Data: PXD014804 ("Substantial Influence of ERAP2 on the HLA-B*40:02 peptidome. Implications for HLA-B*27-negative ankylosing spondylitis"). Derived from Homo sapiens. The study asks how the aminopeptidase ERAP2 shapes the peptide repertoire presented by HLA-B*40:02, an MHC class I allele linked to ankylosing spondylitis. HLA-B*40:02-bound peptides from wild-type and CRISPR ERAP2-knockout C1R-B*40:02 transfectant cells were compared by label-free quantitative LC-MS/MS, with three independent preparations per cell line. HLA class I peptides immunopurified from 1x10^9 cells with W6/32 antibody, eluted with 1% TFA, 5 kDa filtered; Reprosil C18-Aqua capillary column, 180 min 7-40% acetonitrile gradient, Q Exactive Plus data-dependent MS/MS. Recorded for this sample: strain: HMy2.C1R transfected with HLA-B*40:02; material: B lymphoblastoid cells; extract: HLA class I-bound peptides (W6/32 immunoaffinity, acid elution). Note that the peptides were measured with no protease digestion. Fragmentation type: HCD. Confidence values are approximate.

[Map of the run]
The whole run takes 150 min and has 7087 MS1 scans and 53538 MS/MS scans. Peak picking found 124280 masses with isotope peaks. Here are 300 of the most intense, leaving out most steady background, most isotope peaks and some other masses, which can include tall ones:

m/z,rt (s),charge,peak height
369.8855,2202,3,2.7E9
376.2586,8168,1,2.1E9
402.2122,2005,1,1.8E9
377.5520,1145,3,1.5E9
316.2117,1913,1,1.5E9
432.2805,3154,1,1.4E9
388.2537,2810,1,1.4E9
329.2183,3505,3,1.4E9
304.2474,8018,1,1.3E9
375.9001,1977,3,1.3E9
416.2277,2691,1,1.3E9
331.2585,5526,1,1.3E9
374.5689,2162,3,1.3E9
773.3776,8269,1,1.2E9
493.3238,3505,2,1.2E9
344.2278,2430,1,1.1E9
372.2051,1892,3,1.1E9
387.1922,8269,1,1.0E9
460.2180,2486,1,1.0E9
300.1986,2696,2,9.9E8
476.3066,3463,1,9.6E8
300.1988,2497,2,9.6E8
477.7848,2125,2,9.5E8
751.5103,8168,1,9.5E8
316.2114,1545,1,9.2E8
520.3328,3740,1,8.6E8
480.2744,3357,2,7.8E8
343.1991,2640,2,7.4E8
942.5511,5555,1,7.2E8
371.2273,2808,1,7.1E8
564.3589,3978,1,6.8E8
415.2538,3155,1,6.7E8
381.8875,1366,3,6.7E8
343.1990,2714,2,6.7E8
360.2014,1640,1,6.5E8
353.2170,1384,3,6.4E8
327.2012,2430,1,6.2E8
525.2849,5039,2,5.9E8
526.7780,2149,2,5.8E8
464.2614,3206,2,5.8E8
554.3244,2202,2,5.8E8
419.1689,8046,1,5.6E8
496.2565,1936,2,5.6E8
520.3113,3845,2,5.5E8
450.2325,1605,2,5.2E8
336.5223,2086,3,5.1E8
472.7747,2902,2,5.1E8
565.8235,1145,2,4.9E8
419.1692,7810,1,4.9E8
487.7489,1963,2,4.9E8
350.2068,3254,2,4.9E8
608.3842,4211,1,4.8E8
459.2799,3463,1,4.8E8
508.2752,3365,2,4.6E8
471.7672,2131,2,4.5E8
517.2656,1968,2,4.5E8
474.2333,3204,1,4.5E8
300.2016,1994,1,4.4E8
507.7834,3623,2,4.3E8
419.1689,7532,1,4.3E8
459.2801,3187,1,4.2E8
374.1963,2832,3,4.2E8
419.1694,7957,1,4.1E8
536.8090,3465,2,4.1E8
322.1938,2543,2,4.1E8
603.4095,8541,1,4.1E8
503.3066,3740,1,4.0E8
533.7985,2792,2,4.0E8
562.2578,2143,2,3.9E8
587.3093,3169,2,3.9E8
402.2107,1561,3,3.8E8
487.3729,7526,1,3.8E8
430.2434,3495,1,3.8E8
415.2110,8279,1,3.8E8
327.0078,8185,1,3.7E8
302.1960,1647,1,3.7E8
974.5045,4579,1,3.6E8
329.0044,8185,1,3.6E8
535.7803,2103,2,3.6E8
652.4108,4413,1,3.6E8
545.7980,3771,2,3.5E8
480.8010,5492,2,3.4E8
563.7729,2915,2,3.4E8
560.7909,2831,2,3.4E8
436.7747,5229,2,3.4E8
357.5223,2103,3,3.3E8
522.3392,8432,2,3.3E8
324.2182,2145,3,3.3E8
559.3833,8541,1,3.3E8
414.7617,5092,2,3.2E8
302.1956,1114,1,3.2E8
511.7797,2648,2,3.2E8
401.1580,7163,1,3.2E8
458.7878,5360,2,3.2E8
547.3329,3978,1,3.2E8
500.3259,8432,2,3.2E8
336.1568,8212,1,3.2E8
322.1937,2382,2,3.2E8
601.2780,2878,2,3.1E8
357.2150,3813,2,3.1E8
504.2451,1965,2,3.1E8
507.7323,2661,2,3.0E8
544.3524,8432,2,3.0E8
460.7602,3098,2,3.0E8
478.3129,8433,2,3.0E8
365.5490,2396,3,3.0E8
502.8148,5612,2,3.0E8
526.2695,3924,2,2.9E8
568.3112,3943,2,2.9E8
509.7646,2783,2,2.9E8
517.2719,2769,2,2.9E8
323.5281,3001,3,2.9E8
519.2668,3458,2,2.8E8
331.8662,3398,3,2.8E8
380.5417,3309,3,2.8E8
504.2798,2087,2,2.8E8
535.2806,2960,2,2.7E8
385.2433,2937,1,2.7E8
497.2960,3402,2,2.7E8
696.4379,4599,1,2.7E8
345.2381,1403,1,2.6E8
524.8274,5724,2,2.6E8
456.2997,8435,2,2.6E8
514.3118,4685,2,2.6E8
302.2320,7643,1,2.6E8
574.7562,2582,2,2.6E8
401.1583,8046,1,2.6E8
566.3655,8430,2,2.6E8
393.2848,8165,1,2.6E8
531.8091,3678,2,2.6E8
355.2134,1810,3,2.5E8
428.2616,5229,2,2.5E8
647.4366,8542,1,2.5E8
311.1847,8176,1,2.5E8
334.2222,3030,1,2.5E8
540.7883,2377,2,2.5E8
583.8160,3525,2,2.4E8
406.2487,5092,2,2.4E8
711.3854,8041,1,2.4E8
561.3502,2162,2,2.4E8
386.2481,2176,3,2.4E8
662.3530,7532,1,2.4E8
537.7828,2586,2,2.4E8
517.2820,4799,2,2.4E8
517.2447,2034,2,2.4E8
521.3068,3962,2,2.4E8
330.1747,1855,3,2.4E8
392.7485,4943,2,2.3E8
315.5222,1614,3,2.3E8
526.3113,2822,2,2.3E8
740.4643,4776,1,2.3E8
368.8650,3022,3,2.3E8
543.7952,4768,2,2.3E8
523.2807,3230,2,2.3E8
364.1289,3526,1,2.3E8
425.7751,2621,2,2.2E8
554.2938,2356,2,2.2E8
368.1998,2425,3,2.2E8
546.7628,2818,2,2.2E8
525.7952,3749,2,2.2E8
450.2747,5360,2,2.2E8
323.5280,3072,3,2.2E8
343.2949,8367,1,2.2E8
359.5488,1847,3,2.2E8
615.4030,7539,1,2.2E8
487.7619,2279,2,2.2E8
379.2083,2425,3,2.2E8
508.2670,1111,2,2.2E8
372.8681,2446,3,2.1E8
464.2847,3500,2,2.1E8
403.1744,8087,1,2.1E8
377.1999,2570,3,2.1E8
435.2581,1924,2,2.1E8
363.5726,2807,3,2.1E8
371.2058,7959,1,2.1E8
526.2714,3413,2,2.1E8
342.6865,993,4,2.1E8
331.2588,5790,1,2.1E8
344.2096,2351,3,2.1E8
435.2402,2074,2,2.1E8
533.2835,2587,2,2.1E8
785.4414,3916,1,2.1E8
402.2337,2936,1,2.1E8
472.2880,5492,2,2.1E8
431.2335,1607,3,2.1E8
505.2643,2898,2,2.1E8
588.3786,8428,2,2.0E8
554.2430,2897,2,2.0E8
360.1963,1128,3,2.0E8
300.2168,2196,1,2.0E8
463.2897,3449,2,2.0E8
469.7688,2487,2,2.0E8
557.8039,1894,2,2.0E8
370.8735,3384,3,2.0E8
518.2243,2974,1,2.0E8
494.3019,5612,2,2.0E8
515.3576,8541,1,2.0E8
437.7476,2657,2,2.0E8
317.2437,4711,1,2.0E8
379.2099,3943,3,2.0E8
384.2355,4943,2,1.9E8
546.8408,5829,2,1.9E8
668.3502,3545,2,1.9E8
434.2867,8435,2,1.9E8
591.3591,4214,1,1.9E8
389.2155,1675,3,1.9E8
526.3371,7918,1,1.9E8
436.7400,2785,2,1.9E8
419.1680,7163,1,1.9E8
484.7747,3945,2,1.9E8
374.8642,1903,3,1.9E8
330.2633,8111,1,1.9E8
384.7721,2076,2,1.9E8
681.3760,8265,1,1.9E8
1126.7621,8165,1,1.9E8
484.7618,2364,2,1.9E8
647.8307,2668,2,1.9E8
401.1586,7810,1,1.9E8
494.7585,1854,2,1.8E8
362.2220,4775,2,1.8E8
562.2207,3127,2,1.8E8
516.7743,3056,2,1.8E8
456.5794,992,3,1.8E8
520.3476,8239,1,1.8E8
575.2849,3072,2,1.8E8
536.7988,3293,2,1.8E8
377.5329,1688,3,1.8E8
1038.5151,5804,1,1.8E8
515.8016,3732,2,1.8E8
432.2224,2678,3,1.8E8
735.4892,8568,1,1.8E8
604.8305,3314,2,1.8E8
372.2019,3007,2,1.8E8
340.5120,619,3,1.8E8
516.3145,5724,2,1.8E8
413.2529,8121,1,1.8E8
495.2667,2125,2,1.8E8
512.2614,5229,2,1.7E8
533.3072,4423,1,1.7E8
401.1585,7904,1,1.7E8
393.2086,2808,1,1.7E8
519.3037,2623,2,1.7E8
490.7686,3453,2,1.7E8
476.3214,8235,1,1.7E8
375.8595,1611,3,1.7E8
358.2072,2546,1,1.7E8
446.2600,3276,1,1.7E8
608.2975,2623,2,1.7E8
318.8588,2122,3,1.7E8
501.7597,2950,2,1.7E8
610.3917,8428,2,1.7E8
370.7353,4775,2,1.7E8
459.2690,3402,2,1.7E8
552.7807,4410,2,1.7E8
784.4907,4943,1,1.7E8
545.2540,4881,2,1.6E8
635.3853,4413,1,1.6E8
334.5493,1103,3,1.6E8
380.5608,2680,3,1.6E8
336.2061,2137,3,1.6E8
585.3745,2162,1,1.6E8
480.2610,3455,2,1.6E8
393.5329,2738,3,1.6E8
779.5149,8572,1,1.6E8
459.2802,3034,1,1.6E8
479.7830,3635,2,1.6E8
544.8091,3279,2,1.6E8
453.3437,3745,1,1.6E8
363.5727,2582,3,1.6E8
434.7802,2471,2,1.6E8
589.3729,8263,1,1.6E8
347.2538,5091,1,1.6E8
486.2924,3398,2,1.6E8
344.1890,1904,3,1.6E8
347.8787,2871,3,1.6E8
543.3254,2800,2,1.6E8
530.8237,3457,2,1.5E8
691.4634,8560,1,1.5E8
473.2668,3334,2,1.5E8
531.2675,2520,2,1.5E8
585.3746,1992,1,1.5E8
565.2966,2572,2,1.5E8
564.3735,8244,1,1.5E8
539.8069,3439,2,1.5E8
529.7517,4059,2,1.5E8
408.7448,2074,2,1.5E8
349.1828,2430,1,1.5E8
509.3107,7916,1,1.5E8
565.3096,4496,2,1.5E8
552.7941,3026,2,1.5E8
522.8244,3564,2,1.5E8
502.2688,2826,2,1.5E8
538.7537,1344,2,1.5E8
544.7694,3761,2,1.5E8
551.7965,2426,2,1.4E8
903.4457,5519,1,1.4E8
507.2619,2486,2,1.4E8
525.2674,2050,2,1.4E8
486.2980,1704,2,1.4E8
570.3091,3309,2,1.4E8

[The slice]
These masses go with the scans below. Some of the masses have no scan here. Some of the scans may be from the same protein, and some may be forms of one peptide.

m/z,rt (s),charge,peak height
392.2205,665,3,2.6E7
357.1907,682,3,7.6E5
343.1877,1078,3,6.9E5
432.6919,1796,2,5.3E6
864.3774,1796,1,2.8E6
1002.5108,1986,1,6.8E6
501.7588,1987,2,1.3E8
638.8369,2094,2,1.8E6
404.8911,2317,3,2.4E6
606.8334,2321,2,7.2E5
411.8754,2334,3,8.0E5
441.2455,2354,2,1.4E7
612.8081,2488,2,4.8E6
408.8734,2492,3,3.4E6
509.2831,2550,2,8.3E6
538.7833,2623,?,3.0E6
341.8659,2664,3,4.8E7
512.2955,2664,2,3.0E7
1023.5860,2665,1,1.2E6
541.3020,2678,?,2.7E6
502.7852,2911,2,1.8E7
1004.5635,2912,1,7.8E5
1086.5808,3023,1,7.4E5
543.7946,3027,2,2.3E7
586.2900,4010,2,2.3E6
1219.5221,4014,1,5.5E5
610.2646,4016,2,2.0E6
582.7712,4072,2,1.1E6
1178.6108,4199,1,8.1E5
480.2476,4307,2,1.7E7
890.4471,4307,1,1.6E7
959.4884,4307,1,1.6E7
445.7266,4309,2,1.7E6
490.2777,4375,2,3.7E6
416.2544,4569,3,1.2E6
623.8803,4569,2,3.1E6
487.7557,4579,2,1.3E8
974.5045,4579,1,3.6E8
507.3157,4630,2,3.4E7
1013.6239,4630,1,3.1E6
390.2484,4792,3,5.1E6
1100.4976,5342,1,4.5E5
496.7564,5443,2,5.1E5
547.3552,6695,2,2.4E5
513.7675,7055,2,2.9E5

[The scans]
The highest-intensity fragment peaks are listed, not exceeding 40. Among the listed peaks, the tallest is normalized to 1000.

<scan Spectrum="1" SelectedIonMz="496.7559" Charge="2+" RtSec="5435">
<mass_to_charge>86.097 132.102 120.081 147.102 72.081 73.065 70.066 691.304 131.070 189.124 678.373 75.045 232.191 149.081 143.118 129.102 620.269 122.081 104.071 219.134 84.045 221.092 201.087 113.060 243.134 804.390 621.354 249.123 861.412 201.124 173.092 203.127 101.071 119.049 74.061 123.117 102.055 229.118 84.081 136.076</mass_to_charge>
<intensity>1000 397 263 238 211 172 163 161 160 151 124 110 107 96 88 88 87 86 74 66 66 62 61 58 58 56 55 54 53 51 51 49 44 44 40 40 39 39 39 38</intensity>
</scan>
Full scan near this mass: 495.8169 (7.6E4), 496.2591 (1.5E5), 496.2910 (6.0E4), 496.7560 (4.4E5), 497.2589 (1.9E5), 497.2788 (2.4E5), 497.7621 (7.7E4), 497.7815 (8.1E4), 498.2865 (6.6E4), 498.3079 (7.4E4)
Identified fragments:
- y1 +L, 132.10
- y2 +G, 189.12
- b5, 620.27
- b6 +A, 691.30
- b7 +L, 804.39
- b8 +G, 861.41
- a1, 84.05
- internal EI, 243.13
- L/I immonium, 86.10
- Q immonium, 101.07
- E immonium, 102.06
Putative IDs:
* (pyro)-QEIEHALGL [fair, 80%]
From: Exocyst complex component 4 (EXOC4, Q96A65), if the peptide is right

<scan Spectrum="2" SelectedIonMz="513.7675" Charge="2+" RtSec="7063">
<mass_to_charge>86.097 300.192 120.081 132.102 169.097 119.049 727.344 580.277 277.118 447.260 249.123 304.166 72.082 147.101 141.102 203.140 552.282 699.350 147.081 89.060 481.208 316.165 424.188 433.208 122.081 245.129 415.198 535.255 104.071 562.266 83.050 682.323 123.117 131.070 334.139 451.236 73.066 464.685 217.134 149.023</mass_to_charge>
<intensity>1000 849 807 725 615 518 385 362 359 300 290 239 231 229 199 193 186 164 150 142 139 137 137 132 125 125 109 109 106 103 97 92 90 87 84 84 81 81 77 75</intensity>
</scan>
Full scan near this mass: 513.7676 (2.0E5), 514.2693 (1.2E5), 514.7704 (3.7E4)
Identified fragments:
- y1 +I, 132.10
- y2 +A, 203.14
- y3 +P, 300.19
- y4 +F, 447.26
- b2 +FE, 277.12
- b3 +F, 424.19
- b4 +G, 481.21
- b5 +V, 580.28
- b6 +F, 727.34
- b5-H2O, 562.27
- a2, 249.12
- a5, 552.28
- a6, 699.35
- internal PA-CO, 141.10
- internal PA, 169.10
- internal FP-CO, 217.13
- internal FP, 245.13
- internal FGV, 304.17
- internal FPA, 316.17
- internal EFG, 334.14
- internal EFGV, 433.21
- internal FGVF, 451.24
- V immonium, 72.08
- L/I immonium, 86.10
- F immonium, 120.08
Putative IDs:
* FEFGVFPAI [firm, 99%]
From: Ubiquitin-conjugating enzyme E2 G2 (UBE2G2, P60604)

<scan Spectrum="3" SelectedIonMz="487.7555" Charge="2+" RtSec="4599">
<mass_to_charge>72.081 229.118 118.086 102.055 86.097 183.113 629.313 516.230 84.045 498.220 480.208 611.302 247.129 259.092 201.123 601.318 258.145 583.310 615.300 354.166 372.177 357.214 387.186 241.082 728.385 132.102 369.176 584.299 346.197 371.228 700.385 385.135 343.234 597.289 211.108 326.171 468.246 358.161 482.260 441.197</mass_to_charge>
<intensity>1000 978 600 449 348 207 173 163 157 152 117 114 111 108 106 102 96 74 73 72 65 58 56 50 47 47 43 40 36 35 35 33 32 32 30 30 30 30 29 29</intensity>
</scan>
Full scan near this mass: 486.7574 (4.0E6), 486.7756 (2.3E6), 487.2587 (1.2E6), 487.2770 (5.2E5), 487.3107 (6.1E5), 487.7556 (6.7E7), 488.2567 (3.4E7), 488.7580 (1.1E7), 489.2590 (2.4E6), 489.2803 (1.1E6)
Identified fragments:
- y1 +V, 118.09
- y2 +E, 247.13
- y3 +V, 346.20
- b2 +EE, 259.09
- b3 +I, 372.18
- b5 +SG, 516.23
- b6 +I, 629.31
- b7 +V, 728.39
- y2-H2O, 229.12
- b2-H2O, 241.08
- b3-H2O, 354.17
- b4-H2O, 441.20
- b5-H2O, 498.22
- b6-H2O, 611.30
- a1, 102.06
- a6, 601.32
- a7, 700.39
- internal IS-H2O, 183.11
- internal IS, 201.12
- internal ISG, 258.15
- internal SGIV, 357.21
- internal ISGI, 371.23
- internal EISG, 387.19
- V immonium, 72.08
- E-H2O immonium, 84.05
- L/I immonium, 86.10
Putative IDs:
* EEISGIVEV [firm, 99%]
From: Replication protein A 14 kDa subunit (RPA3, P35244)

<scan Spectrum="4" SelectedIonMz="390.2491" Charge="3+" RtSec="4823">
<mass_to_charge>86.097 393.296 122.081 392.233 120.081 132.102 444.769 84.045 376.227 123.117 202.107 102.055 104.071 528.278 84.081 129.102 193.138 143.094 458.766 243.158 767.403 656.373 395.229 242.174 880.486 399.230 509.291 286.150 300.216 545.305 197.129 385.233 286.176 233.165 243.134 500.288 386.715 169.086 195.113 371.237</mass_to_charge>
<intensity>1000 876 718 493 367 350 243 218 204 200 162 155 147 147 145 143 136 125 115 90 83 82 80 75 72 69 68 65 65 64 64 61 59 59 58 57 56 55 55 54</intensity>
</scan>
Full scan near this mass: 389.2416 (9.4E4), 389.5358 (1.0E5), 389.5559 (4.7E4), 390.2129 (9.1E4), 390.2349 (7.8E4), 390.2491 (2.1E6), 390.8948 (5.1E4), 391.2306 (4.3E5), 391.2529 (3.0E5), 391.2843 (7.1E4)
Identified fragments: no ion series assigned
Putative IDs: unassigned

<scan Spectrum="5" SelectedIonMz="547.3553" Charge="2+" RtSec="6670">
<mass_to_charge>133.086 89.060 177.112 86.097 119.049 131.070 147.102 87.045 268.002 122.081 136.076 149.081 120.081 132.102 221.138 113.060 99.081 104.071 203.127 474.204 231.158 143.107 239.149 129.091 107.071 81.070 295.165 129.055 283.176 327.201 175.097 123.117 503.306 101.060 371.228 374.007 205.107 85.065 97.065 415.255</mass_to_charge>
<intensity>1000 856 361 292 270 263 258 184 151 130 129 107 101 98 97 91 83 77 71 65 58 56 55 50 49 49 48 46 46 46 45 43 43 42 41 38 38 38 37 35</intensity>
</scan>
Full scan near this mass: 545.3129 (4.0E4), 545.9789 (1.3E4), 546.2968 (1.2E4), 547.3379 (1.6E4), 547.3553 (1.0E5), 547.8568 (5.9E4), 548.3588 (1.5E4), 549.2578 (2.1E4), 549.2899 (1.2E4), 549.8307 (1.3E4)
Identified fragments: no ion series assigned
Putative IDs: no peptide assigned

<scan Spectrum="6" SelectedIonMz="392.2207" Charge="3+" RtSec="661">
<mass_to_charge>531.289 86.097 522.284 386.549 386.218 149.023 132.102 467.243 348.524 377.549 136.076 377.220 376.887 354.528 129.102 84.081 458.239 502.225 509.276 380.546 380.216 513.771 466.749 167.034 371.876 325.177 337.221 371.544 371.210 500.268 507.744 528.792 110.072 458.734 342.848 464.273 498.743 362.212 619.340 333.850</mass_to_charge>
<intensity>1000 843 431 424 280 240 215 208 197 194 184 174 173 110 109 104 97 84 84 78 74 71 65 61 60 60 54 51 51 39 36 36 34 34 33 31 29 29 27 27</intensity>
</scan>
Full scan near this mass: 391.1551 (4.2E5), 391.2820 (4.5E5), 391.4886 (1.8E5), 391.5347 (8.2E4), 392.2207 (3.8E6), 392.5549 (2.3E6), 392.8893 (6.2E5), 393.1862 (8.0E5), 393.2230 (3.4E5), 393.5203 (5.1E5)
Identified fragments:
- y1 +L, 132.10
- y5(2+), 337.22
- b4, 502.23
- b7(2+) +RKE, 458.24
- b8(2+) +K, 522.28
- y7-NH3(2+), 464.27
- y8-NH3(2+), 528.79
- b8-NH3(2+), 513.77
- precursor-H2O(3+), 386.22
- precursor-NH3(3+), 386.55
- K-NH3 immonium, 84.08
- L/I immonium, 86.10
Putative IDs:
* TERDRKEKL [fair, 80%]
From: NADH dehydrogenase [ubiquinone] 1 beta subcomplex subunit 4 (NDUFB4, O95168), if the peptide is right

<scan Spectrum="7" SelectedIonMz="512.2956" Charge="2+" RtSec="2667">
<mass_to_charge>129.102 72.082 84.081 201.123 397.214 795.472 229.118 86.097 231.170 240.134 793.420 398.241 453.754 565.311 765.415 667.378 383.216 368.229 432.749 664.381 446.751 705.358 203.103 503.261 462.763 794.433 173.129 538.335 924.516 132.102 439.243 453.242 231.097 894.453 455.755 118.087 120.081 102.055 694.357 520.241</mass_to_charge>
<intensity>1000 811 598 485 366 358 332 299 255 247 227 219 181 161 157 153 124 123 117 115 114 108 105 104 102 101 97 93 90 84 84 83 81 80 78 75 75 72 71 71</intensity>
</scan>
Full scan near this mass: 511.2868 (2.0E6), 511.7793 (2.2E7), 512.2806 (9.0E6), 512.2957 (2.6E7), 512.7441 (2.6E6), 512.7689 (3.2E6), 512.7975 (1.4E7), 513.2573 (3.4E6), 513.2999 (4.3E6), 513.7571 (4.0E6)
Identified fragments:
- y1 +L, 132.10
- y2 +V, 231.17
- y3 +H, 368.23
- y5 +GI, 538.34
- y6 +E, 667.38
- y7 +K, 795.47
- y7(2+), 398.24
- y8 +E, 924.52
- y8(2+), 462.76
- b2 +VE, 229.12
- b7, 793.42
- b7(2+), 397.21
- b8(2+) +V, 446.75
- y8-H2O(2+), 453.75
- a2, 201.12
- V immonium, 72.08
- K-NH3 immonium, 84.08
- L/I immonium, 86.10
- E immonium, 102.06
Putative IDs:
* VEKEGIHVL [firm, 99%]
From: Protein tyrosine phosphatase type IVA 1 (PTP4A1, Q93096) (or a close relative)
Apparently also in the isolation window: KEFDGKSLV (2+, m/z 511.78): y1 118.09, b4 520.24, b6 705.36, y7 765.42, y8 894.45

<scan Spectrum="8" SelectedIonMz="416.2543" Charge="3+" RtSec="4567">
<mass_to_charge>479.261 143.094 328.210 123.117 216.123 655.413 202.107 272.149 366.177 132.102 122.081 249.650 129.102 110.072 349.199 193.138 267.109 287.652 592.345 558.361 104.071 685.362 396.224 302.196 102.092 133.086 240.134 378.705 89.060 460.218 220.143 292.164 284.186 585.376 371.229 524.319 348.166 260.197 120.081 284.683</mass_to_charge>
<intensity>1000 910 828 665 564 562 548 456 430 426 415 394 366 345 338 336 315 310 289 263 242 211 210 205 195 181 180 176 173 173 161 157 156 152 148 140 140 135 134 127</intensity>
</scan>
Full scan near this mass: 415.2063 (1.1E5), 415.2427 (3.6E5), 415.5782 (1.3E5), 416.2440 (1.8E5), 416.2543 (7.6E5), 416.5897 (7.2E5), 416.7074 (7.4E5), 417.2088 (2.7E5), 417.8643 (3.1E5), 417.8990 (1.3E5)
Identified fragments:
- y1 +L, 132.10
- y2 +K, 260.20
- y5 +GLQ, 558.36
- y6 +P, 655.41
- y6(2+), 328.21
- b2 +HE, 267.11
- b3 +V, 366.18
- b4 +L, 479.26
- b4(2+), 240.13
- b5 +L, 592.35
- y3-NH3, 371.23
- b3-H2O, 348.17
- internal PGLQ, 396.22
- internal PGLQK, 524.32
- H immonium, 110.07
Putative IDs:
* HEVLLPGLQKL [firm, 99%]
From: Fumarate hydratase, mitochondrial (FH, P07954)

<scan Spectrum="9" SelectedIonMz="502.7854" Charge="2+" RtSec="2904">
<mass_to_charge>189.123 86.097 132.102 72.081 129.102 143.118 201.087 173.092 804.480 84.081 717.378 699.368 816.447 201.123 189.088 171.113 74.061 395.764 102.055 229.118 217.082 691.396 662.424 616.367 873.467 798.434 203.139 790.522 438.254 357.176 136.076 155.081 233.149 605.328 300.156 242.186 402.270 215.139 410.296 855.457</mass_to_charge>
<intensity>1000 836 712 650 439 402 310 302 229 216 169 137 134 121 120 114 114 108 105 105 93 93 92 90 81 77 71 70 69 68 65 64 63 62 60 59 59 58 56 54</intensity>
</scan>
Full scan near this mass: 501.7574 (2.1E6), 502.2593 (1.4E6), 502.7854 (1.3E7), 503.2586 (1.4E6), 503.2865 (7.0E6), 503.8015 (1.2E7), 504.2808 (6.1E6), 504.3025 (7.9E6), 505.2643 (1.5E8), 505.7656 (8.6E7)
Identified fragments:
- y1 +L, 132.10
- y2 +G, 189.12
- y7, 691.40
- y8 +L, 804.48
- b2 +AE, 201.09
- b7, 717.38
- b8 +V, 816.45
- b9 +G, 873.47
- y2-H2O, 171.11
- b6-NH3(2+), 300.16
- b7-H2O, 699.37
- b8-H2O, 798.43
- b9-H2O, 855.46
- a2, 173.09
- internal ST, 189.09
- internal TV, 201.12
- internal LK, 242.19
- V immonium, 72.08
- T immonium, 74.06
- K-NH3 immonium, 84.08
- L/I immonium, 86.10
- E immonium, 102.06
Putative IDs:
* AELKSSTVGL [firm, 99%]
From: Protein FAM50A (FAM50A, Q14320) (or a close relative)

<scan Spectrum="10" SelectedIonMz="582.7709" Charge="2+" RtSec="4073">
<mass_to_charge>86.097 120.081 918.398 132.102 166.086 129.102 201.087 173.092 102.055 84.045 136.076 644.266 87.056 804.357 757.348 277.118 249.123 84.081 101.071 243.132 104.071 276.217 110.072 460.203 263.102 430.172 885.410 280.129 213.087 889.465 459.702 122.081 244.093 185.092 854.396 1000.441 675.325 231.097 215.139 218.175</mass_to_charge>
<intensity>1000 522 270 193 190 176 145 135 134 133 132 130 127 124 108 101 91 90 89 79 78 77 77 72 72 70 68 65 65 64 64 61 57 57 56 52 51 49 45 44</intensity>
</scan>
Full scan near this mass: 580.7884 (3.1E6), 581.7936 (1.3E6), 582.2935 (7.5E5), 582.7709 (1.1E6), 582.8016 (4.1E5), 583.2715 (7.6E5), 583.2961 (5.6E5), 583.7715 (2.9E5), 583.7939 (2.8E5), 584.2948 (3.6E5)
Identified fragments:
- y1 +F, 166.09
- y2 +N, 280.13
- b3 +YEH, 430.17
- b5 +VD, 644.27
- b6 +I, 757.35
- b7 +Q, 885.41
- y2-NH3, 263.10
- E-H2O immonium, 84.05
- L/I immonium, 86.10
- N immonium, 87.06
- Q immonium, 101.07
- E immonium, 102.06
- H immonium, 110.07
- F immonium, 120.08
- Y immonium, 136.08
Putative IDs:
* YEHVDIQNF [firm, 99%]
From: Smoothelin-like protein 1 (SMTNL1, A8MU46) (or a close relative)

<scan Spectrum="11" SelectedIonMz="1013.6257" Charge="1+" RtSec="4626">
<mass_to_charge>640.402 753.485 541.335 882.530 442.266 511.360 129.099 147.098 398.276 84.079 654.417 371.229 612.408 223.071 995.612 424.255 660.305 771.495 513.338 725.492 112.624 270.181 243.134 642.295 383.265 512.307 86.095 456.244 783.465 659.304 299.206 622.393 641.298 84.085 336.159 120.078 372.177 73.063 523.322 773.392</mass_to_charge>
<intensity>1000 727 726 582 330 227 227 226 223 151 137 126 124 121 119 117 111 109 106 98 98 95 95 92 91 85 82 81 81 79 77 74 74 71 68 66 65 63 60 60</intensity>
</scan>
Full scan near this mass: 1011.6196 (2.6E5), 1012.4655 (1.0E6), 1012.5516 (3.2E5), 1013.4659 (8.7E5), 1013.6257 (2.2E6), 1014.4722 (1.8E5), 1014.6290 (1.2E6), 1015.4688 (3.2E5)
Identified fragments:
- y7, 771.50
- b2 +LE, 243.13
- b3 +K, 371.23
- b4 +A, 442.27
- b5 +V, 541.34
- b6 +V, 640.40
- b7 +L, 753.49
- b8 +E, 882.53
- b4-H2O, 424.26
- b5-H2O, 523.32
- b6-H2O, 622.39
- a5, 513.34
- a6, 612.41
- a7, 725.49
- precursor-H2O, 995.61
- internal AVV, 270.18
- internal KAV, 299.21
- internal AVVL, 383.27
- internal KAVV, 398.28
- L/I immonium, 86.10
Putative IDs:
* LEKAVVLEL [firm, 99%]
From: Class E basic helix-loop-helix protein 40 (BHLHE40, O14503) (or a close relative)

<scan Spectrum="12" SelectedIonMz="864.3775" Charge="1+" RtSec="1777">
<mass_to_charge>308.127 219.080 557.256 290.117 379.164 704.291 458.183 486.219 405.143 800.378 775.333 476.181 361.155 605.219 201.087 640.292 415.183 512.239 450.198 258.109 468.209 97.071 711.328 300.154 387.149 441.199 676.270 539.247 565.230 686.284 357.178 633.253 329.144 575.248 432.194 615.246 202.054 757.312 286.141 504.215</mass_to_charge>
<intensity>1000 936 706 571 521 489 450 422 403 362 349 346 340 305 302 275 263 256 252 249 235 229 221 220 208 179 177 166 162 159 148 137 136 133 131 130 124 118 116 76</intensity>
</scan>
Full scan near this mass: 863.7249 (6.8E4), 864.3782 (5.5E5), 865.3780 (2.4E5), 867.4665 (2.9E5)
Identified fragments:
- y3 +M(ox)AA, 308.13
- y4 +A, 379.16
- y5 +A, 450.20
- y6 +D, 565.23
- b2 +AE, 201.09
- b3 +V, 300.15
- b4 +D, 415.18
- b5 +A, 486.22
- b6 +A, 557.26
- b7 +M(ox), 704.29
- b8 +A, 775.33
- y3-H2O, 290.12
- y4-H2O, 361.16
- b5-H2O, 468.21
- b6-H2O, 539.25
- b7-CH4SO, 640.29
- b7-H2O, 686.28
- b8-CH4SO, 711.33
- b8-H2O, 757.31
- precursor-CH4SO, 800.38
- internal AM(ox), 219.08
- internal DAA, 258.11
- internal VDA, 286.14
- internal VDAA, 357.18
- internal DAAM(ox), 405.14
Putative IDs:
* AEVDAAM(ox)AA [firm, 99%]
From: Heterogeneous nuclear ribonucleoproteins A2/B1 (HNRNPA2B1, P22626)

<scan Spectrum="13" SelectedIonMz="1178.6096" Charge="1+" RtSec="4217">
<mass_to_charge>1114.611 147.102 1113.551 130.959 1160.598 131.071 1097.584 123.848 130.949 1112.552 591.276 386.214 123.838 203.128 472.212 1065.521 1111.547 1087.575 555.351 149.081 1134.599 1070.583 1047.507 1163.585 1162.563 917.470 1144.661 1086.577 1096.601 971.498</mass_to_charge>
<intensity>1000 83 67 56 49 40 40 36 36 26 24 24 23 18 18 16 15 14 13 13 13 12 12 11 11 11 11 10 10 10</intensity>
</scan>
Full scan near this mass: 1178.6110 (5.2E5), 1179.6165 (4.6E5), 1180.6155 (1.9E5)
Identified fragments:
- b4, 472.21
- b9, 1047.51
- precursor-CH4SO, 1114.61
- precursor-H2O, 1160.60
Putative IDs:
* REGETM(ox)ILTL [tentative, 60%]
From: U4/U6.U5 tri-snRNP-associated protein 1 (SART1, O43290), if the peptide is right

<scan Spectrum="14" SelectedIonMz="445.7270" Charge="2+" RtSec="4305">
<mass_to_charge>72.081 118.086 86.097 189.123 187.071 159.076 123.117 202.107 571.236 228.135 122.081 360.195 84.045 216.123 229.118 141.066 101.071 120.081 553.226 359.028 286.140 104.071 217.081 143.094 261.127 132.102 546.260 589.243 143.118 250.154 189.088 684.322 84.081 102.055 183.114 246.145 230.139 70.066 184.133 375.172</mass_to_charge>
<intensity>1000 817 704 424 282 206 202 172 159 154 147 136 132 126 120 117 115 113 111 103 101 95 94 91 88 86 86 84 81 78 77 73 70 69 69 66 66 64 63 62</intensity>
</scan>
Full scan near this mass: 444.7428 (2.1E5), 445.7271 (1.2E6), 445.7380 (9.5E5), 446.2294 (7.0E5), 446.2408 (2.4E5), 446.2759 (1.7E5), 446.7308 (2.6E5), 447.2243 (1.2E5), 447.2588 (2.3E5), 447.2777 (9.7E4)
Identified fragments:
- y1 +V, 118.09
- y2 +A, 189.12
- b2 +SE, 217.08
- b6, 589.24
- b6-H2O, 571.24
- b7-H2O, 684.32
- a2, 189.09
- V immonium, 72.08
- E-H2O immonium, 84.05
- L/I immonium, 86.10
- E immonium, 102.06
Putative IDs:
* SEDGSLLAV [firm, 99%]
From: WD repeat-containing protein 75 (WDR75, Q8IWA0)

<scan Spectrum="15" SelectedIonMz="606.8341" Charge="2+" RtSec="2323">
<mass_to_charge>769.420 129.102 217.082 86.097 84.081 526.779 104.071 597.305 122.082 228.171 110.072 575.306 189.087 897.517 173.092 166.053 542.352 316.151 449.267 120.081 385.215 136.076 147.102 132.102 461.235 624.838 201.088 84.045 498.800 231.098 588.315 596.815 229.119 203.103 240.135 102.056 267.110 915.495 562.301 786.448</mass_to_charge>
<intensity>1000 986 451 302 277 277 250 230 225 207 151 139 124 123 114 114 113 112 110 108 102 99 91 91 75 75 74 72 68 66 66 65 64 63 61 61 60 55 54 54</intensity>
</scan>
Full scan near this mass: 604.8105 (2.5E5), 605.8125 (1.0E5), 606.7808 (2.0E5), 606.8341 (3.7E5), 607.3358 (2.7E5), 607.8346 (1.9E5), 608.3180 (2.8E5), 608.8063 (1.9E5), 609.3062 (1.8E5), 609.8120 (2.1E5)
Identified fragments:
- y5, 575.31
- y7 +PP, 769.42
- y7(2+), 385.22
- y8 +K, 897.52
- y8(2+), 449.27
- y9(2+) +V, 498.80
- b2 +SE, 217.08
- b3 +V, 316.15
- b10(2+), 562.30
- y2-H2O, 173.09
- a2, 189.09
- E-H2O immonium, 84.05
- K-NH3 immonium, 84.08
- L/I immonium, 86.10
- E immonium, 102.06
Putative IDs:
* SEVKPPRDITA [firm, 99%]
From: Lysine-specific histone demethylase 1A (KDM1A, O60341)

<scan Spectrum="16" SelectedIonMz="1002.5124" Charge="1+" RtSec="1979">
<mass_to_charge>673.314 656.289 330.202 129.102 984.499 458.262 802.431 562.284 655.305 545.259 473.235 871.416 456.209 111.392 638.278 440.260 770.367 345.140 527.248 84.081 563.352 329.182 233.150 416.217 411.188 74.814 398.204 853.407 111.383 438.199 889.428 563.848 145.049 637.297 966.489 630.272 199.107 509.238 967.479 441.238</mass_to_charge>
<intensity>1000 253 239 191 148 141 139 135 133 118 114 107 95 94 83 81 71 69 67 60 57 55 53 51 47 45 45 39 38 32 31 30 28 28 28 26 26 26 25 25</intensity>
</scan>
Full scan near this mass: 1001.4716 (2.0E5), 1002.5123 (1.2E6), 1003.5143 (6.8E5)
Identified fragments:
- y2 +TL, 233.15
- y3 +P, 330.20
- y4 +Q, 458.26
- y7 +KSE, 802.43
- b3 +AEK, 329.18
- b4 +S, 416.22
- b5 +E, 545.26
- b6 +Q, 673.31
- b7 +P, 770.37
- b8 +T, 871.42
- y4-NH3, 441.24
- b4-H2O, 398.20
- b5-H2O, 527.25
- b6-H2O, 655.31
- b6-NH3, 656.29
- b8-H2O, 853.41
- precursor-H2O, 984.50
- internal PT, 199.11
- internal SEQ, 345.14
- internal EQPT, 456.21
- internal KSEQ, 473.24
- K-NH3 immonium, 84.08
Putative IDs:
* AEKSEQPTL [firm, 99%]
From: WD repeat-containing protein 75 (WDR75, Q8IWA0)

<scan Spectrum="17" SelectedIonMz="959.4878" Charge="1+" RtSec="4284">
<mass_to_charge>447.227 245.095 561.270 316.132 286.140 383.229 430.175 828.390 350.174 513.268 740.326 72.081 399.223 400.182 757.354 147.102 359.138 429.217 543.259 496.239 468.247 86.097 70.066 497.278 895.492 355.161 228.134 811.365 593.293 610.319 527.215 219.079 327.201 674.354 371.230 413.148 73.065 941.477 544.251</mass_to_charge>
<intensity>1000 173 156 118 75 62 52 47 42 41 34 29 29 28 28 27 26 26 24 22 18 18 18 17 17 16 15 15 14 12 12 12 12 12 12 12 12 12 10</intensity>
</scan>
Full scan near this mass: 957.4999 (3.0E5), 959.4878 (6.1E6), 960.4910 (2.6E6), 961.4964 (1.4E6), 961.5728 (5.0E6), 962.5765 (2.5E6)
Identified fragments:
- y3 +M(ox)AL, 350.17
- y4 +P, 447.23
- y5 +N, 561.27
- y6 +I, 674.35
- b3 +ADV, 286.14
- b4 +I, 399.22
- b5 +N, 513.27
- b6 +P, 610.32
- b7 +M(ox), 757.35
- b8 +A, 828.39
- y4-CH4SO, 383.23
- y4-H2O, 429.22
- b5-NH3, 496.24
- b6-NH3, 593.29
- b7-NH3, 740.33
- b8-NH3, 811.37
- a4, 371.23
- precursor-CH4SO, 895.49
- precursor-H2O, 941.48
- internal M(ox)A, 219.08
- internal IN, 228.13
- internal PM(ox), 245.10
- internal PM(ox)A, 316.13
- internal VIN, 327.20
- internal NPM(ox), 359.14
- internal NPM(ox)A, 430.18
- P immonium, 70.07
- V immonium, 72.08
- L/I immonium, 86.10
Putative IDs:
* ADVINPM(ox)AL [firm, 99%]
From: U4/U6.U5 tri-snRNP-associated protein 1 (SART1, O43290)

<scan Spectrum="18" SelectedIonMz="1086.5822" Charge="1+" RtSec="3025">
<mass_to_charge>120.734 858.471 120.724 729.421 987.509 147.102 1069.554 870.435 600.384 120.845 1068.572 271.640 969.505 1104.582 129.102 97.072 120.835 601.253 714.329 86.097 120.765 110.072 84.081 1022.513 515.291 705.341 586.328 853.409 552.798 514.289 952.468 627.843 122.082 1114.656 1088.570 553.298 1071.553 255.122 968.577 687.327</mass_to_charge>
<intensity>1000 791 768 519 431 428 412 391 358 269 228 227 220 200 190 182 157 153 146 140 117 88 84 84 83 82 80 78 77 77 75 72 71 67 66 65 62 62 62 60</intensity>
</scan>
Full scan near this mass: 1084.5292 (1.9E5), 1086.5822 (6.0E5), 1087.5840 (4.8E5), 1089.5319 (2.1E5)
Identified fragments:
- y5, 600.38
- y6 +E, 729.42
- y7 +E, 858.47
- y8 +E, 987.51
- b5, 601.25
- b6 +I, 714.33
- b7 +R, 870.44
- b8 +V, 969.51
- b7-NH3, 853.41
- b8-NH3, 952.47
- precursor-H2O, 1068.57
- precursor-NH3, 1069.55
- L/I immonium, 86.10
Putative IDs:
* VEEENIRVV [firm, 99%]
From: WD repeat-containing protein 75 (WDR75, Q8IWA0)

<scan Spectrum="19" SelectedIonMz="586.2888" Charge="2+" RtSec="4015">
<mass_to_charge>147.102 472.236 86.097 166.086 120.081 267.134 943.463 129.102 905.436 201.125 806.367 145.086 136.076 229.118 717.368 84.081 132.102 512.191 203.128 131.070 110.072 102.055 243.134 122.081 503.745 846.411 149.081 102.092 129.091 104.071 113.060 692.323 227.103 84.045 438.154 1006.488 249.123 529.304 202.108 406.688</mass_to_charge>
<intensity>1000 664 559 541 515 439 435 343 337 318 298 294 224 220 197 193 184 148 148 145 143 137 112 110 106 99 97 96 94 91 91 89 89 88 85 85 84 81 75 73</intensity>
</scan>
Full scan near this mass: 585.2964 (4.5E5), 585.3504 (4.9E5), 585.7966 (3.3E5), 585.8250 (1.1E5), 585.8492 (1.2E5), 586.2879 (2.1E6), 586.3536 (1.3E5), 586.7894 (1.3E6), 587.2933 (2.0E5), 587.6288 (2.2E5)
Identified fragments:
- y1 +F, 166.09
- y2 +T, 267.13
- b6, 692.32
- b7 +N, 806.37
- b8 +V, 905.44
- b9 +T, 1006.49
- b9(2+), 503.75
- y2-H2O, 249.12
- E-H2O immonium, 84.05
- K-NH3 immonium, 84.08
- E immonium, 102.06
- F immonium, 120.08
Putative IDs:
* KEFSAENVTF [good, 90%]
From: Regulator of G-protein signaling 14 (RGS14, O43566)

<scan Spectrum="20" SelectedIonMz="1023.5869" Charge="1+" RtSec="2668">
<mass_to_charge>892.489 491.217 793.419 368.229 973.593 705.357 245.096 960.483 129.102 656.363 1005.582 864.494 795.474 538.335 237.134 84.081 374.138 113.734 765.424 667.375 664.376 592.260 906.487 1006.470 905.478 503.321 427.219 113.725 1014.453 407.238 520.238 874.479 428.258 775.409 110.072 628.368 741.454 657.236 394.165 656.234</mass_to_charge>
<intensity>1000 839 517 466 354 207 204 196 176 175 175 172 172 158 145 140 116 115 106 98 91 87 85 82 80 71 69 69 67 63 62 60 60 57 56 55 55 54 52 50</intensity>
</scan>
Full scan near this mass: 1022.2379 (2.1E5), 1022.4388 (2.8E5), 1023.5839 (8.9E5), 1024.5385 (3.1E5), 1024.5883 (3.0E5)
The same neutral mass as scan 7, in a different charge state and at about the same time. Shared peaks include scan 7's b7, y3, y5, y6 and y7.
Identified fragments:
- y3 +HVL, 368.23
- y5 +GI, 538.34
- y6 +E, 667.38
- y7 +K, 795.47
- b6, 656.36
- b7 +H, 793.42
- b8 +V, 892.49
- b7-H2O, 775.41
- b8-H2O, 874.48
- a6, 628.37
- a7, 765.42
- a8, 864.49
- precursor-H2O, 1005.58
- internal HV, 237.13
- internal GIHV, 407.24
- K-NH3 immonium, 84.08
- H immonium, 110.07
Putative IDs:
* VEKEGIHVL [firm, 99%]
From: Protein tyrosine phosphatase type IVA 1 (PTP4A1, Q93096) (or a close relative)
Apparently also in the isolation window: KEFDGKSLV (1+, m/z 1022.56): y5 503.32, b4 520.24, b6 705.36, b8 905.48

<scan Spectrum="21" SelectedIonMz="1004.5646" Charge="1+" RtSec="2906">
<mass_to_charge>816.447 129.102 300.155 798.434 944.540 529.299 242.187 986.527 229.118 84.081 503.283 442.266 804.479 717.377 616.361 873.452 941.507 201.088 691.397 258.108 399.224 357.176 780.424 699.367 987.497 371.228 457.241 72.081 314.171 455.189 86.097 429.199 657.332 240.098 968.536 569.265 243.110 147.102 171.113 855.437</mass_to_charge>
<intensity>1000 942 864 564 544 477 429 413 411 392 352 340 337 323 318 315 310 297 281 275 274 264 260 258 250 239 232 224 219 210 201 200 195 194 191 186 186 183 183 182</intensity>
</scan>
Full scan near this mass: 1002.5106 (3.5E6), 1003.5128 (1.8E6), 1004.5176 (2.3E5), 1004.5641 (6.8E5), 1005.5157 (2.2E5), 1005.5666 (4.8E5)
The same neutral mass as scan 9, in a different charge state and at about the same time. Recurring here: scan 9's b2, b7, b8, y7 and y8.
Identified fragments:
- y7, 691.40
- y8 +L, 804.48
- b2 +AE, 201.09
- b3 +L, 314.17
- b4 +K, 442.27
- b5 +S, 529.30
- b7 +ST, 717.38
- b8 +V, 816.45
- y2-H2O, 171.11
- y4-H2O, 371.23
- b7-H2O, 699.37
- b8-H2O, 798.43
- V immonium, 72.08
- K-NH3 immonium, 84.08
- L/I immonium, 86.10
Putative IDs:
* AELKSSTVGL [firm, 99%]
From: Protein FAM50A (FAM50A, Q14320) (or a close relative)

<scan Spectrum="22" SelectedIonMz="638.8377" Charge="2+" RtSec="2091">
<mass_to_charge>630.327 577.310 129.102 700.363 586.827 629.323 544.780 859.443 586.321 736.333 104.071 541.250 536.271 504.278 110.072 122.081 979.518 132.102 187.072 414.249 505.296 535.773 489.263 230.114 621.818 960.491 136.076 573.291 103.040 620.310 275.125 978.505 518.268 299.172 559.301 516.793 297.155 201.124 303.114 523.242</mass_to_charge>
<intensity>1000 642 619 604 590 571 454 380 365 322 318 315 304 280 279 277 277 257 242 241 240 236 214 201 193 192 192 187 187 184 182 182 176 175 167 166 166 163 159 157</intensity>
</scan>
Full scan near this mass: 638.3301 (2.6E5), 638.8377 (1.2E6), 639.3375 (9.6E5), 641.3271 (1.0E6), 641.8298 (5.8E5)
Identified fragments:
- y1 +L, 132.10
- y7, 700.36
- b3 +REK, 414.25
- b4 +Y, 577.31
- b7 +PGQ, 859.44
- b8 +T, 960.49
- b9(2+) +Q, 544.78
- b10(2+) +G, 573.29
- y3-H2O, 299.17
- b4-H2O, 559.30
- b9-H2O(2+), 535.77
- b9-NH3(2+), 536.27
- precursor-NH3(2+), 630.33
- internal QT, 230.11
- Y immonium, 136.08
Putative IDs:
* REKYPGQTQGL [firm, 99%]
From: Spermatogenesis-associated protein 2 (SPATA2, Q9UM82)

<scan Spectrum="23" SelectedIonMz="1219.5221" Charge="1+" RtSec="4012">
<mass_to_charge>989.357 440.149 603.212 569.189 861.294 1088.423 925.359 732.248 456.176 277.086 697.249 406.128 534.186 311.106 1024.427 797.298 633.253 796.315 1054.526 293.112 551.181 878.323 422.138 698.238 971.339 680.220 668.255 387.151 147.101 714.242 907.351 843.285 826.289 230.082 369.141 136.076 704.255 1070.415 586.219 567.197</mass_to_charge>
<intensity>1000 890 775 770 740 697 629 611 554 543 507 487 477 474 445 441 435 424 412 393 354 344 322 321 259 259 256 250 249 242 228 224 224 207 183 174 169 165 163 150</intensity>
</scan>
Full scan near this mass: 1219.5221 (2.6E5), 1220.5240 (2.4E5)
Identified fragments:
- b2 +YE, 293.11
- b3 +Y, 456.18
- b4 +M(ox), 603.21
- b5 +E, 732.25
- b6 +E, 861.29
- b7 +Q, 989.36
- b8 +V, 1088.42
- b5-CH4SO, 668.26
- b5-H2O, 714.24
- b6-CH4SO, 797.30
- b6-H2O, 843.29
- b7-CH4SO, 925.36
- b7-H2O, 971.34
- b8-CH4SO, 1024.43
- b8-H2O, 1070.42
- a5, 704.26
- internal EEQ-H2O, 369.14
- internal EEQ, 387.15
- internal M(ox)EE, 406.13
- internal EYM(ox)-H2O, 422.14
- internal EYM(ox), 440.15
- internal M(ox)EEQ, 534.19
- internal EYM(ox)E, 569.19
- Y immonium, 136.08
Putative IDs:
* YEYM(ox)EEQVI [firm, 99%]
From: Diamine acetyltransferase 1 (SAT1, P21673)

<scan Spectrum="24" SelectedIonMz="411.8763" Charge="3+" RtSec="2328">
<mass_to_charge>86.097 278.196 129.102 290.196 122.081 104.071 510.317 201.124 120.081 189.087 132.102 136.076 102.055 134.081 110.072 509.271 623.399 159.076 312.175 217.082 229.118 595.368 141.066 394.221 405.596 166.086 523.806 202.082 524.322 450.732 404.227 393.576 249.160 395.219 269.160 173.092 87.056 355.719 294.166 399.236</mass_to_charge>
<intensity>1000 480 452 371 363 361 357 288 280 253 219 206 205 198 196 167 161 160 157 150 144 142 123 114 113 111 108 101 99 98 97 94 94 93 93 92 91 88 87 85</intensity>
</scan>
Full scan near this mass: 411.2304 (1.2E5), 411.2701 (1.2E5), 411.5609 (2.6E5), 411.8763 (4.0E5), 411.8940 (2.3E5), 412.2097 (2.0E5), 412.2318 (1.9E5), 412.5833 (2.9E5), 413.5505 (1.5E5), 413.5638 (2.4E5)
Identified fragments:
- y1 +L, 132.10
- y2 +H, 269.16
- y6(2+), 395.22
- y8(2+) +VE, 509.27
- b2 +SE, 217.08
- y7-H2O(2+), 450.73
- a2, 189.09
- L/I immonium, 86.10
- E immonium, 102.06
- H immonium, 110.07
- Y immonium, 136.08
Putative IDs:
* SEVETKYQHL [good, 90%]
From: Early endosome antigen 1 (EEA1, Q15075)

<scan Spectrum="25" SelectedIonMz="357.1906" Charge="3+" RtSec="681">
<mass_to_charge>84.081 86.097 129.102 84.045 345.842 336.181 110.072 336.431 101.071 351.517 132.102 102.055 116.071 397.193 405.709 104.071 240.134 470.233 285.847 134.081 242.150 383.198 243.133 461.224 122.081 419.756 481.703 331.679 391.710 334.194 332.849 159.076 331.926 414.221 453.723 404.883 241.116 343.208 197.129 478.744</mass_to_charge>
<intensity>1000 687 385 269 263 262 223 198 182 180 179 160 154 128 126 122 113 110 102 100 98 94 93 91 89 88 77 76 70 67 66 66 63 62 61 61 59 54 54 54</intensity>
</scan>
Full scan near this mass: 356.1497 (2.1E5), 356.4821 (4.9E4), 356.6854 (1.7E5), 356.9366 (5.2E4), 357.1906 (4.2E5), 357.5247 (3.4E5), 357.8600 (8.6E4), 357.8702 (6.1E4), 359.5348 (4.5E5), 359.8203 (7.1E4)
Identified fragments:
- y1 +L, 132.10
- b7(2+), 405.71
- y2-H2O, 242.15
- y2-NH3, 243.13
- b2-H2O, 240.13
- b2-NH3, 241.12
- b7-NH3(2+), 397.19
- b8-NH3(2+), 461.22
- precursor-NH3(3+), 351.52
- E-H2O immonium, 84.05
- K-NH3 immonium, 84.08
- L/I immonium, 86.10
- Q immonium, 101.07
- E immonium, 102.06
- H immonium, 110.07
Putative IDs:
* KEKEASHQL [good, 90%]
From: Early endosome antigen 1 (EEA1, Q15075)

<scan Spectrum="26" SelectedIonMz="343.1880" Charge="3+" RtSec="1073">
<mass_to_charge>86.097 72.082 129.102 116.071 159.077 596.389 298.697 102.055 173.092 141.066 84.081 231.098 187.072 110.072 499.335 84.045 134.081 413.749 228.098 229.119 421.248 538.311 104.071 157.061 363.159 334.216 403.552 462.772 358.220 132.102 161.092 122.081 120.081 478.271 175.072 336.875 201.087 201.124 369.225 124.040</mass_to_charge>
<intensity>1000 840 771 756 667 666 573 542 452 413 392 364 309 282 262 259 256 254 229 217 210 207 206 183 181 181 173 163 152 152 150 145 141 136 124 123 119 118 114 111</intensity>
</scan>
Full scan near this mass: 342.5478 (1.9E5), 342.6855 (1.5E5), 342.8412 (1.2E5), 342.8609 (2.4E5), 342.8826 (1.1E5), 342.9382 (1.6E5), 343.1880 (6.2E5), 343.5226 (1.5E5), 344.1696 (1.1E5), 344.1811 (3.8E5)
Identified fragments:
- y4, 499.34
- y5 +P, 596.39
- y5(2+), 298.70
- y6(2+) +A, 334.22
- y8(2+) +SS, 421.25
- b2 +GE, 187.07
- a2, 159.08
- V immonium, 72.08
- E-H2O immonium, 84.05
- K-NH3 immonium, 84.08
- E immonium, 102.06
Putative IDs:
* GESSAPPRKV [good, 90%]
From: DET1- and DDB1-associated protein 1 (DDA1, Q9BW61)

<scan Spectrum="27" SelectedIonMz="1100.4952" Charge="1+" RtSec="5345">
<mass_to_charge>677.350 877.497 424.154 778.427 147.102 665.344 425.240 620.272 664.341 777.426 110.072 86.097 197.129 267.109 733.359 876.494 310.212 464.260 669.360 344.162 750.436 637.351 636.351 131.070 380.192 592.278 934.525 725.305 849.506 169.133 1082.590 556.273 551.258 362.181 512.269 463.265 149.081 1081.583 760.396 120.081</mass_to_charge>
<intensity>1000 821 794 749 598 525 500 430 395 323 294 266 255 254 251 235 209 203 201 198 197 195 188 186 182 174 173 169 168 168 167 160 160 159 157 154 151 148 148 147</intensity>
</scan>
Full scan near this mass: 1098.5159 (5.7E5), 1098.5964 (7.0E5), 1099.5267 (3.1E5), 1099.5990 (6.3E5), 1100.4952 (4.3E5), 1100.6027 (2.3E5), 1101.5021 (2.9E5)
Identified fragments:
- y6, 677.35
- b3 +FEM(ox), 424.15
- b5 +PV, 620.27
- b6 +L, 733.36
- b5-CH4SO, 556.27
- b6-CH4SO, 669.36
- a5, 592.28
- internal PVL, 310.21
- internal M(ox)PV, 344.16
- internal PVLD, 425.24
- internal PVLDS, 512.27
- L/I immonium, 86.10
- F immonium, 120.08
Putative IDs:
* FEM(ox)PVLDSF [good, 90%]
From: Ras association domain-containing protein 4 (RASSF4, Q9H2L5)

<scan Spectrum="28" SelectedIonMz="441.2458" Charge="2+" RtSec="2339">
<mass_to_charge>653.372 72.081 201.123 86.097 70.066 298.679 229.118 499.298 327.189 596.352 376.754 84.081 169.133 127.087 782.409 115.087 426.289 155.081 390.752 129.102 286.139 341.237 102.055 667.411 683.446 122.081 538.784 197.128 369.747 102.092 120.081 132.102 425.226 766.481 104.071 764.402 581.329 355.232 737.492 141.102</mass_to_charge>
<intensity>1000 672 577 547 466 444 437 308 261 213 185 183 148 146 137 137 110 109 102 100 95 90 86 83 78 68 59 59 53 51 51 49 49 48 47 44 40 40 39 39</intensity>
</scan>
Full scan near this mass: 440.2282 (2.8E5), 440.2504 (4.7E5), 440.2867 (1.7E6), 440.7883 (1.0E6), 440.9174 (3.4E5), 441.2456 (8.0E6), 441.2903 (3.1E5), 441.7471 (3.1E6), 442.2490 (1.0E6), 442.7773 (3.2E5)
Identified fragments:
- y1 +L, 132.10
- y5, 499.30
- y6 +P, 596.35
- y6(2+), 298.68
- y7 +G, 653.37
- y7(2+), 327.19
- y8 +E, 782.41
- b2 +VE, 229.12
- b3 +G, 286.14
- y8-H2O, 764.40
- a2, 201.12
- internal GP-CO, 127.09
- internal GP, 155.08
- P immonium, 70.07
- V immonium, 72.08
- L/I immonium, 86.10
- E immonium, 102.06
Putative IDs:
* VEGPGGRPL [firm, 99%]
From: Regulator of G-protein signaling 14 (RGS14, O43566)

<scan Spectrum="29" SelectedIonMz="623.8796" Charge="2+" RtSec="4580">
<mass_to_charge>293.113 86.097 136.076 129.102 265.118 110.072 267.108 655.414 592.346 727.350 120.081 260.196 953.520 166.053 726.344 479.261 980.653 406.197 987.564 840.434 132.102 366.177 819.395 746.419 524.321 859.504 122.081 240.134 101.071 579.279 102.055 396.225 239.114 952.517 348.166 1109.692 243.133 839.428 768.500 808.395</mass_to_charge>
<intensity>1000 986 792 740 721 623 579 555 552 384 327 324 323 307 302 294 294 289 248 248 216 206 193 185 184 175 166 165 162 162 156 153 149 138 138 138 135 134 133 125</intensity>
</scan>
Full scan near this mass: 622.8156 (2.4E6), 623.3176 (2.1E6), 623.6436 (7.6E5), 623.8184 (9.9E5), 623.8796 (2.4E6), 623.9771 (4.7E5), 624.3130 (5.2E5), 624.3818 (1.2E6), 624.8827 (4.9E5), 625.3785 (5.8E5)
The same neutral mass as scan 8, in a different charge state and at about the same time. The peaks in common include scan 8's b2, b3, b4, b5, y1, y2 and y6.
Identified fragments:
- y1 +L, 132.10
- y2 +K, 260.20
- y6, 655.41
- y7 +L, 768.50
- y9 +VL, 980.65
- y10 +E, 1109.69
- b2 +HE, 267.11
- b3 +V, 366.18
- b4 +L, 479.26
- b5 +L, 592.35
- b7 +PG, 746.42
- b8 +L, 859.50
- b9 +Q, 987.56
- b3-H2O, 348.17
- a2, 239.11
- internal PGLQ, 396.23
- internal PGLQK, 524.32
- L/I immonium, 86.10
- Q immonium, 101.07
- E immonium, 102.06
- H immonium, 110.07
Putative IDs:
* HEVLLPGLQKL [firm, 99%]
From: Fumarate hydratase, mitochondrial (FH, P07954)
Apparently also in the isolation window: YELLFKEGVM(ox) (2+, m/z 622.82): y1 166.05, b2 293.11, b3 406.20, y5 579.28, y6 726.34, y7 839.43, y8 952.52

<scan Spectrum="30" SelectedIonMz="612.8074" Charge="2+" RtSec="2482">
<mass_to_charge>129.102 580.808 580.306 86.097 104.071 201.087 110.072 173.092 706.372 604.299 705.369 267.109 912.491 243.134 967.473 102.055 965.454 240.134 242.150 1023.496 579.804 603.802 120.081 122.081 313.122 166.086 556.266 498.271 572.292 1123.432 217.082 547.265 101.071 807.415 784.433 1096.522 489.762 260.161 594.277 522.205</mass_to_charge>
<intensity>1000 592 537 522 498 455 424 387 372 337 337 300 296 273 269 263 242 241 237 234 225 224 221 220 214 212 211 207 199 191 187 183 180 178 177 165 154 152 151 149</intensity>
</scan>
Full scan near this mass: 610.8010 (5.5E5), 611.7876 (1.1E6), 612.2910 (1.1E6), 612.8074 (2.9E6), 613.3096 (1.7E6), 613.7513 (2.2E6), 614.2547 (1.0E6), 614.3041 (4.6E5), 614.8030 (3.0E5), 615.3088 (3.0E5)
Identified fragments:
- y2 +QL, 260.16
- y8, 967.47
- y9 +E, 1096.52
- b8, 965.45
- b9(2+) +Q, 547.27
- y2-H2O, 242.15
- y2-NH3, 243.13
- b2-H2O, 240.13
- precursor-H2O(2+), 603.80
- precursor-NH3(2+), 604.30
- L/I immonium, 86.10
- Q immonium, 101.07
- E immonium, 102.06
Putative IDs:
* KEYSDDKVQL [good, 90%]
From: Inhibitor of growth protein 5 (ING5, Q8WYH8)

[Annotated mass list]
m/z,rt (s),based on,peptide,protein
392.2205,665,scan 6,TERDRKEKL (uncertain),"NDUFB4, if the peptide is right"
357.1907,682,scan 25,KEKEASHQL,EEA1
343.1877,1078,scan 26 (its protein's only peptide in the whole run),GESSAPPRKV,DDA1 (rests on one peptide)
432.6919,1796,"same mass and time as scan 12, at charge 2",AEVDAAM(ox)AA,HNRNPA2B1
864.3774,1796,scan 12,AEVDAAM(ox)AA,HNRNPA2B1
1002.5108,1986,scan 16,AEKSEQPTL,WDR75
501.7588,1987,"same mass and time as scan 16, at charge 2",AEKSEQPTL,WDR75
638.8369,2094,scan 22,REKYPGQTQGL,SPATA2
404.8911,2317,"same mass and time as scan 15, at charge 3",SEVKPPRDITA,KDM1A
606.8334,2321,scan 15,SEVKPPRDITA,KDM1A
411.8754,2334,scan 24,SEVETKYQHL,EEA1
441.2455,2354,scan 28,VEGPGGRPL,RGS14
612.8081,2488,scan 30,KEYSDDKVQL,ING5
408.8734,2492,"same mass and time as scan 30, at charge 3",KEYSDDKVQL,ING5
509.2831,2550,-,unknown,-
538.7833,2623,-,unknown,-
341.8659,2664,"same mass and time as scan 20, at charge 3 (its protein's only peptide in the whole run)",VEKEGIHVL,PTP4A1 (or a close relative) (rests on one peptide)
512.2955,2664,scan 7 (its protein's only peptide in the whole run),VEKEGIHVL,PTP4A1 (or a close relative) (rests on one peptide)
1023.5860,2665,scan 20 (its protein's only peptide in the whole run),VEKEGIHVL,PTP4A1 (or a close relative) (rests on one peptide)
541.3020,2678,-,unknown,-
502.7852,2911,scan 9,AELKSSTVGL,FAM50A (or a close relative)
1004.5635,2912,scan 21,AELKSSTVGL,FAM50A (or a close relative)
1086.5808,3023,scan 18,VEEENIRVV,WDR75
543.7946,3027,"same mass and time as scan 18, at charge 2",VEEENIRVV,WDR75
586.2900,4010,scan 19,KEFSAENVTF,RGS14
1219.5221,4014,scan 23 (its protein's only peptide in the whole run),YEYM(ox)EEQVI,SAT1 (rests on one peptide)
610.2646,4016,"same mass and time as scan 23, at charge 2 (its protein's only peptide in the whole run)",YEYM(ox)EEQVI,SAT1 (rests on one peptide)
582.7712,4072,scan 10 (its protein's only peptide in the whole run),YEHVDIQNF,SMTNL1 (or a close relative) (rests on one peptide)
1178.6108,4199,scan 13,REGETM(ox)ILTL (uncertain),"SART1, if the peptide is right"
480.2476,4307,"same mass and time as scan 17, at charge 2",ADVINPM(ox)AL,SART1
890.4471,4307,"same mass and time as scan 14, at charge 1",SEDGSLLAV,WDR75
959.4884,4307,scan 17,ADVINPM(ox)AL,SART1
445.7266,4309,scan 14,SEDGSLLAV,WDR75
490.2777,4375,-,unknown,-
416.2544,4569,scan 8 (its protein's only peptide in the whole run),HEVLLPGLQKL,FH (rests on one peptide)
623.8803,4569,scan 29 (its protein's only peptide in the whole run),HEVLLPGLQKL,FH (rests on one peptide)
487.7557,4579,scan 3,EEISGIVEV,RPA3
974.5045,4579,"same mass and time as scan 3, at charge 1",EEISGIVEV,RPA3
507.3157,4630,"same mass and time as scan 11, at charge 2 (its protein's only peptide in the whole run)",LEKAVVLEL,BHLHE40 (or a close relative) (rests on one peptide)
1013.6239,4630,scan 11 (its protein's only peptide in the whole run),LEKAVVLEL,BHLHE40 (or a close relative) (rests on one peptide)
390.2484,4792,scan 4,unknown,-
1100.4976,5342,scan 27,FEM(ox)PVLDSF,RASSF4
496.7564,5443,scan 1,(pyro)-QEIEHALGL (uncertain),"EXOC4, if the peptide is right"
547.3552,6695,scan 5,unknown,-
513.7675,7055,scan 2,FEFGVFPAI,UBE2G2

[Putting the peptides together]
- Scans 14, 16 and 18: 3 peptides of WD repeat-containing protein 75 (WDR75, Q8IWA0). These scans cover residues 2-10, 453-461 and 507-515 of its 830 residues.
- Scans 19 and 28: 2 peptides of Regulator of G-protein signaling 14 (RGS14, O43566). These scans cover residues 87-96 and 232-240 of its 566 residues.
- Scans 24 and 25: 2 peptides of Early endosome antigen 1 (EEA1, Q15075). These scans cover residues 382-391 and 921-929 of its 1411 residues.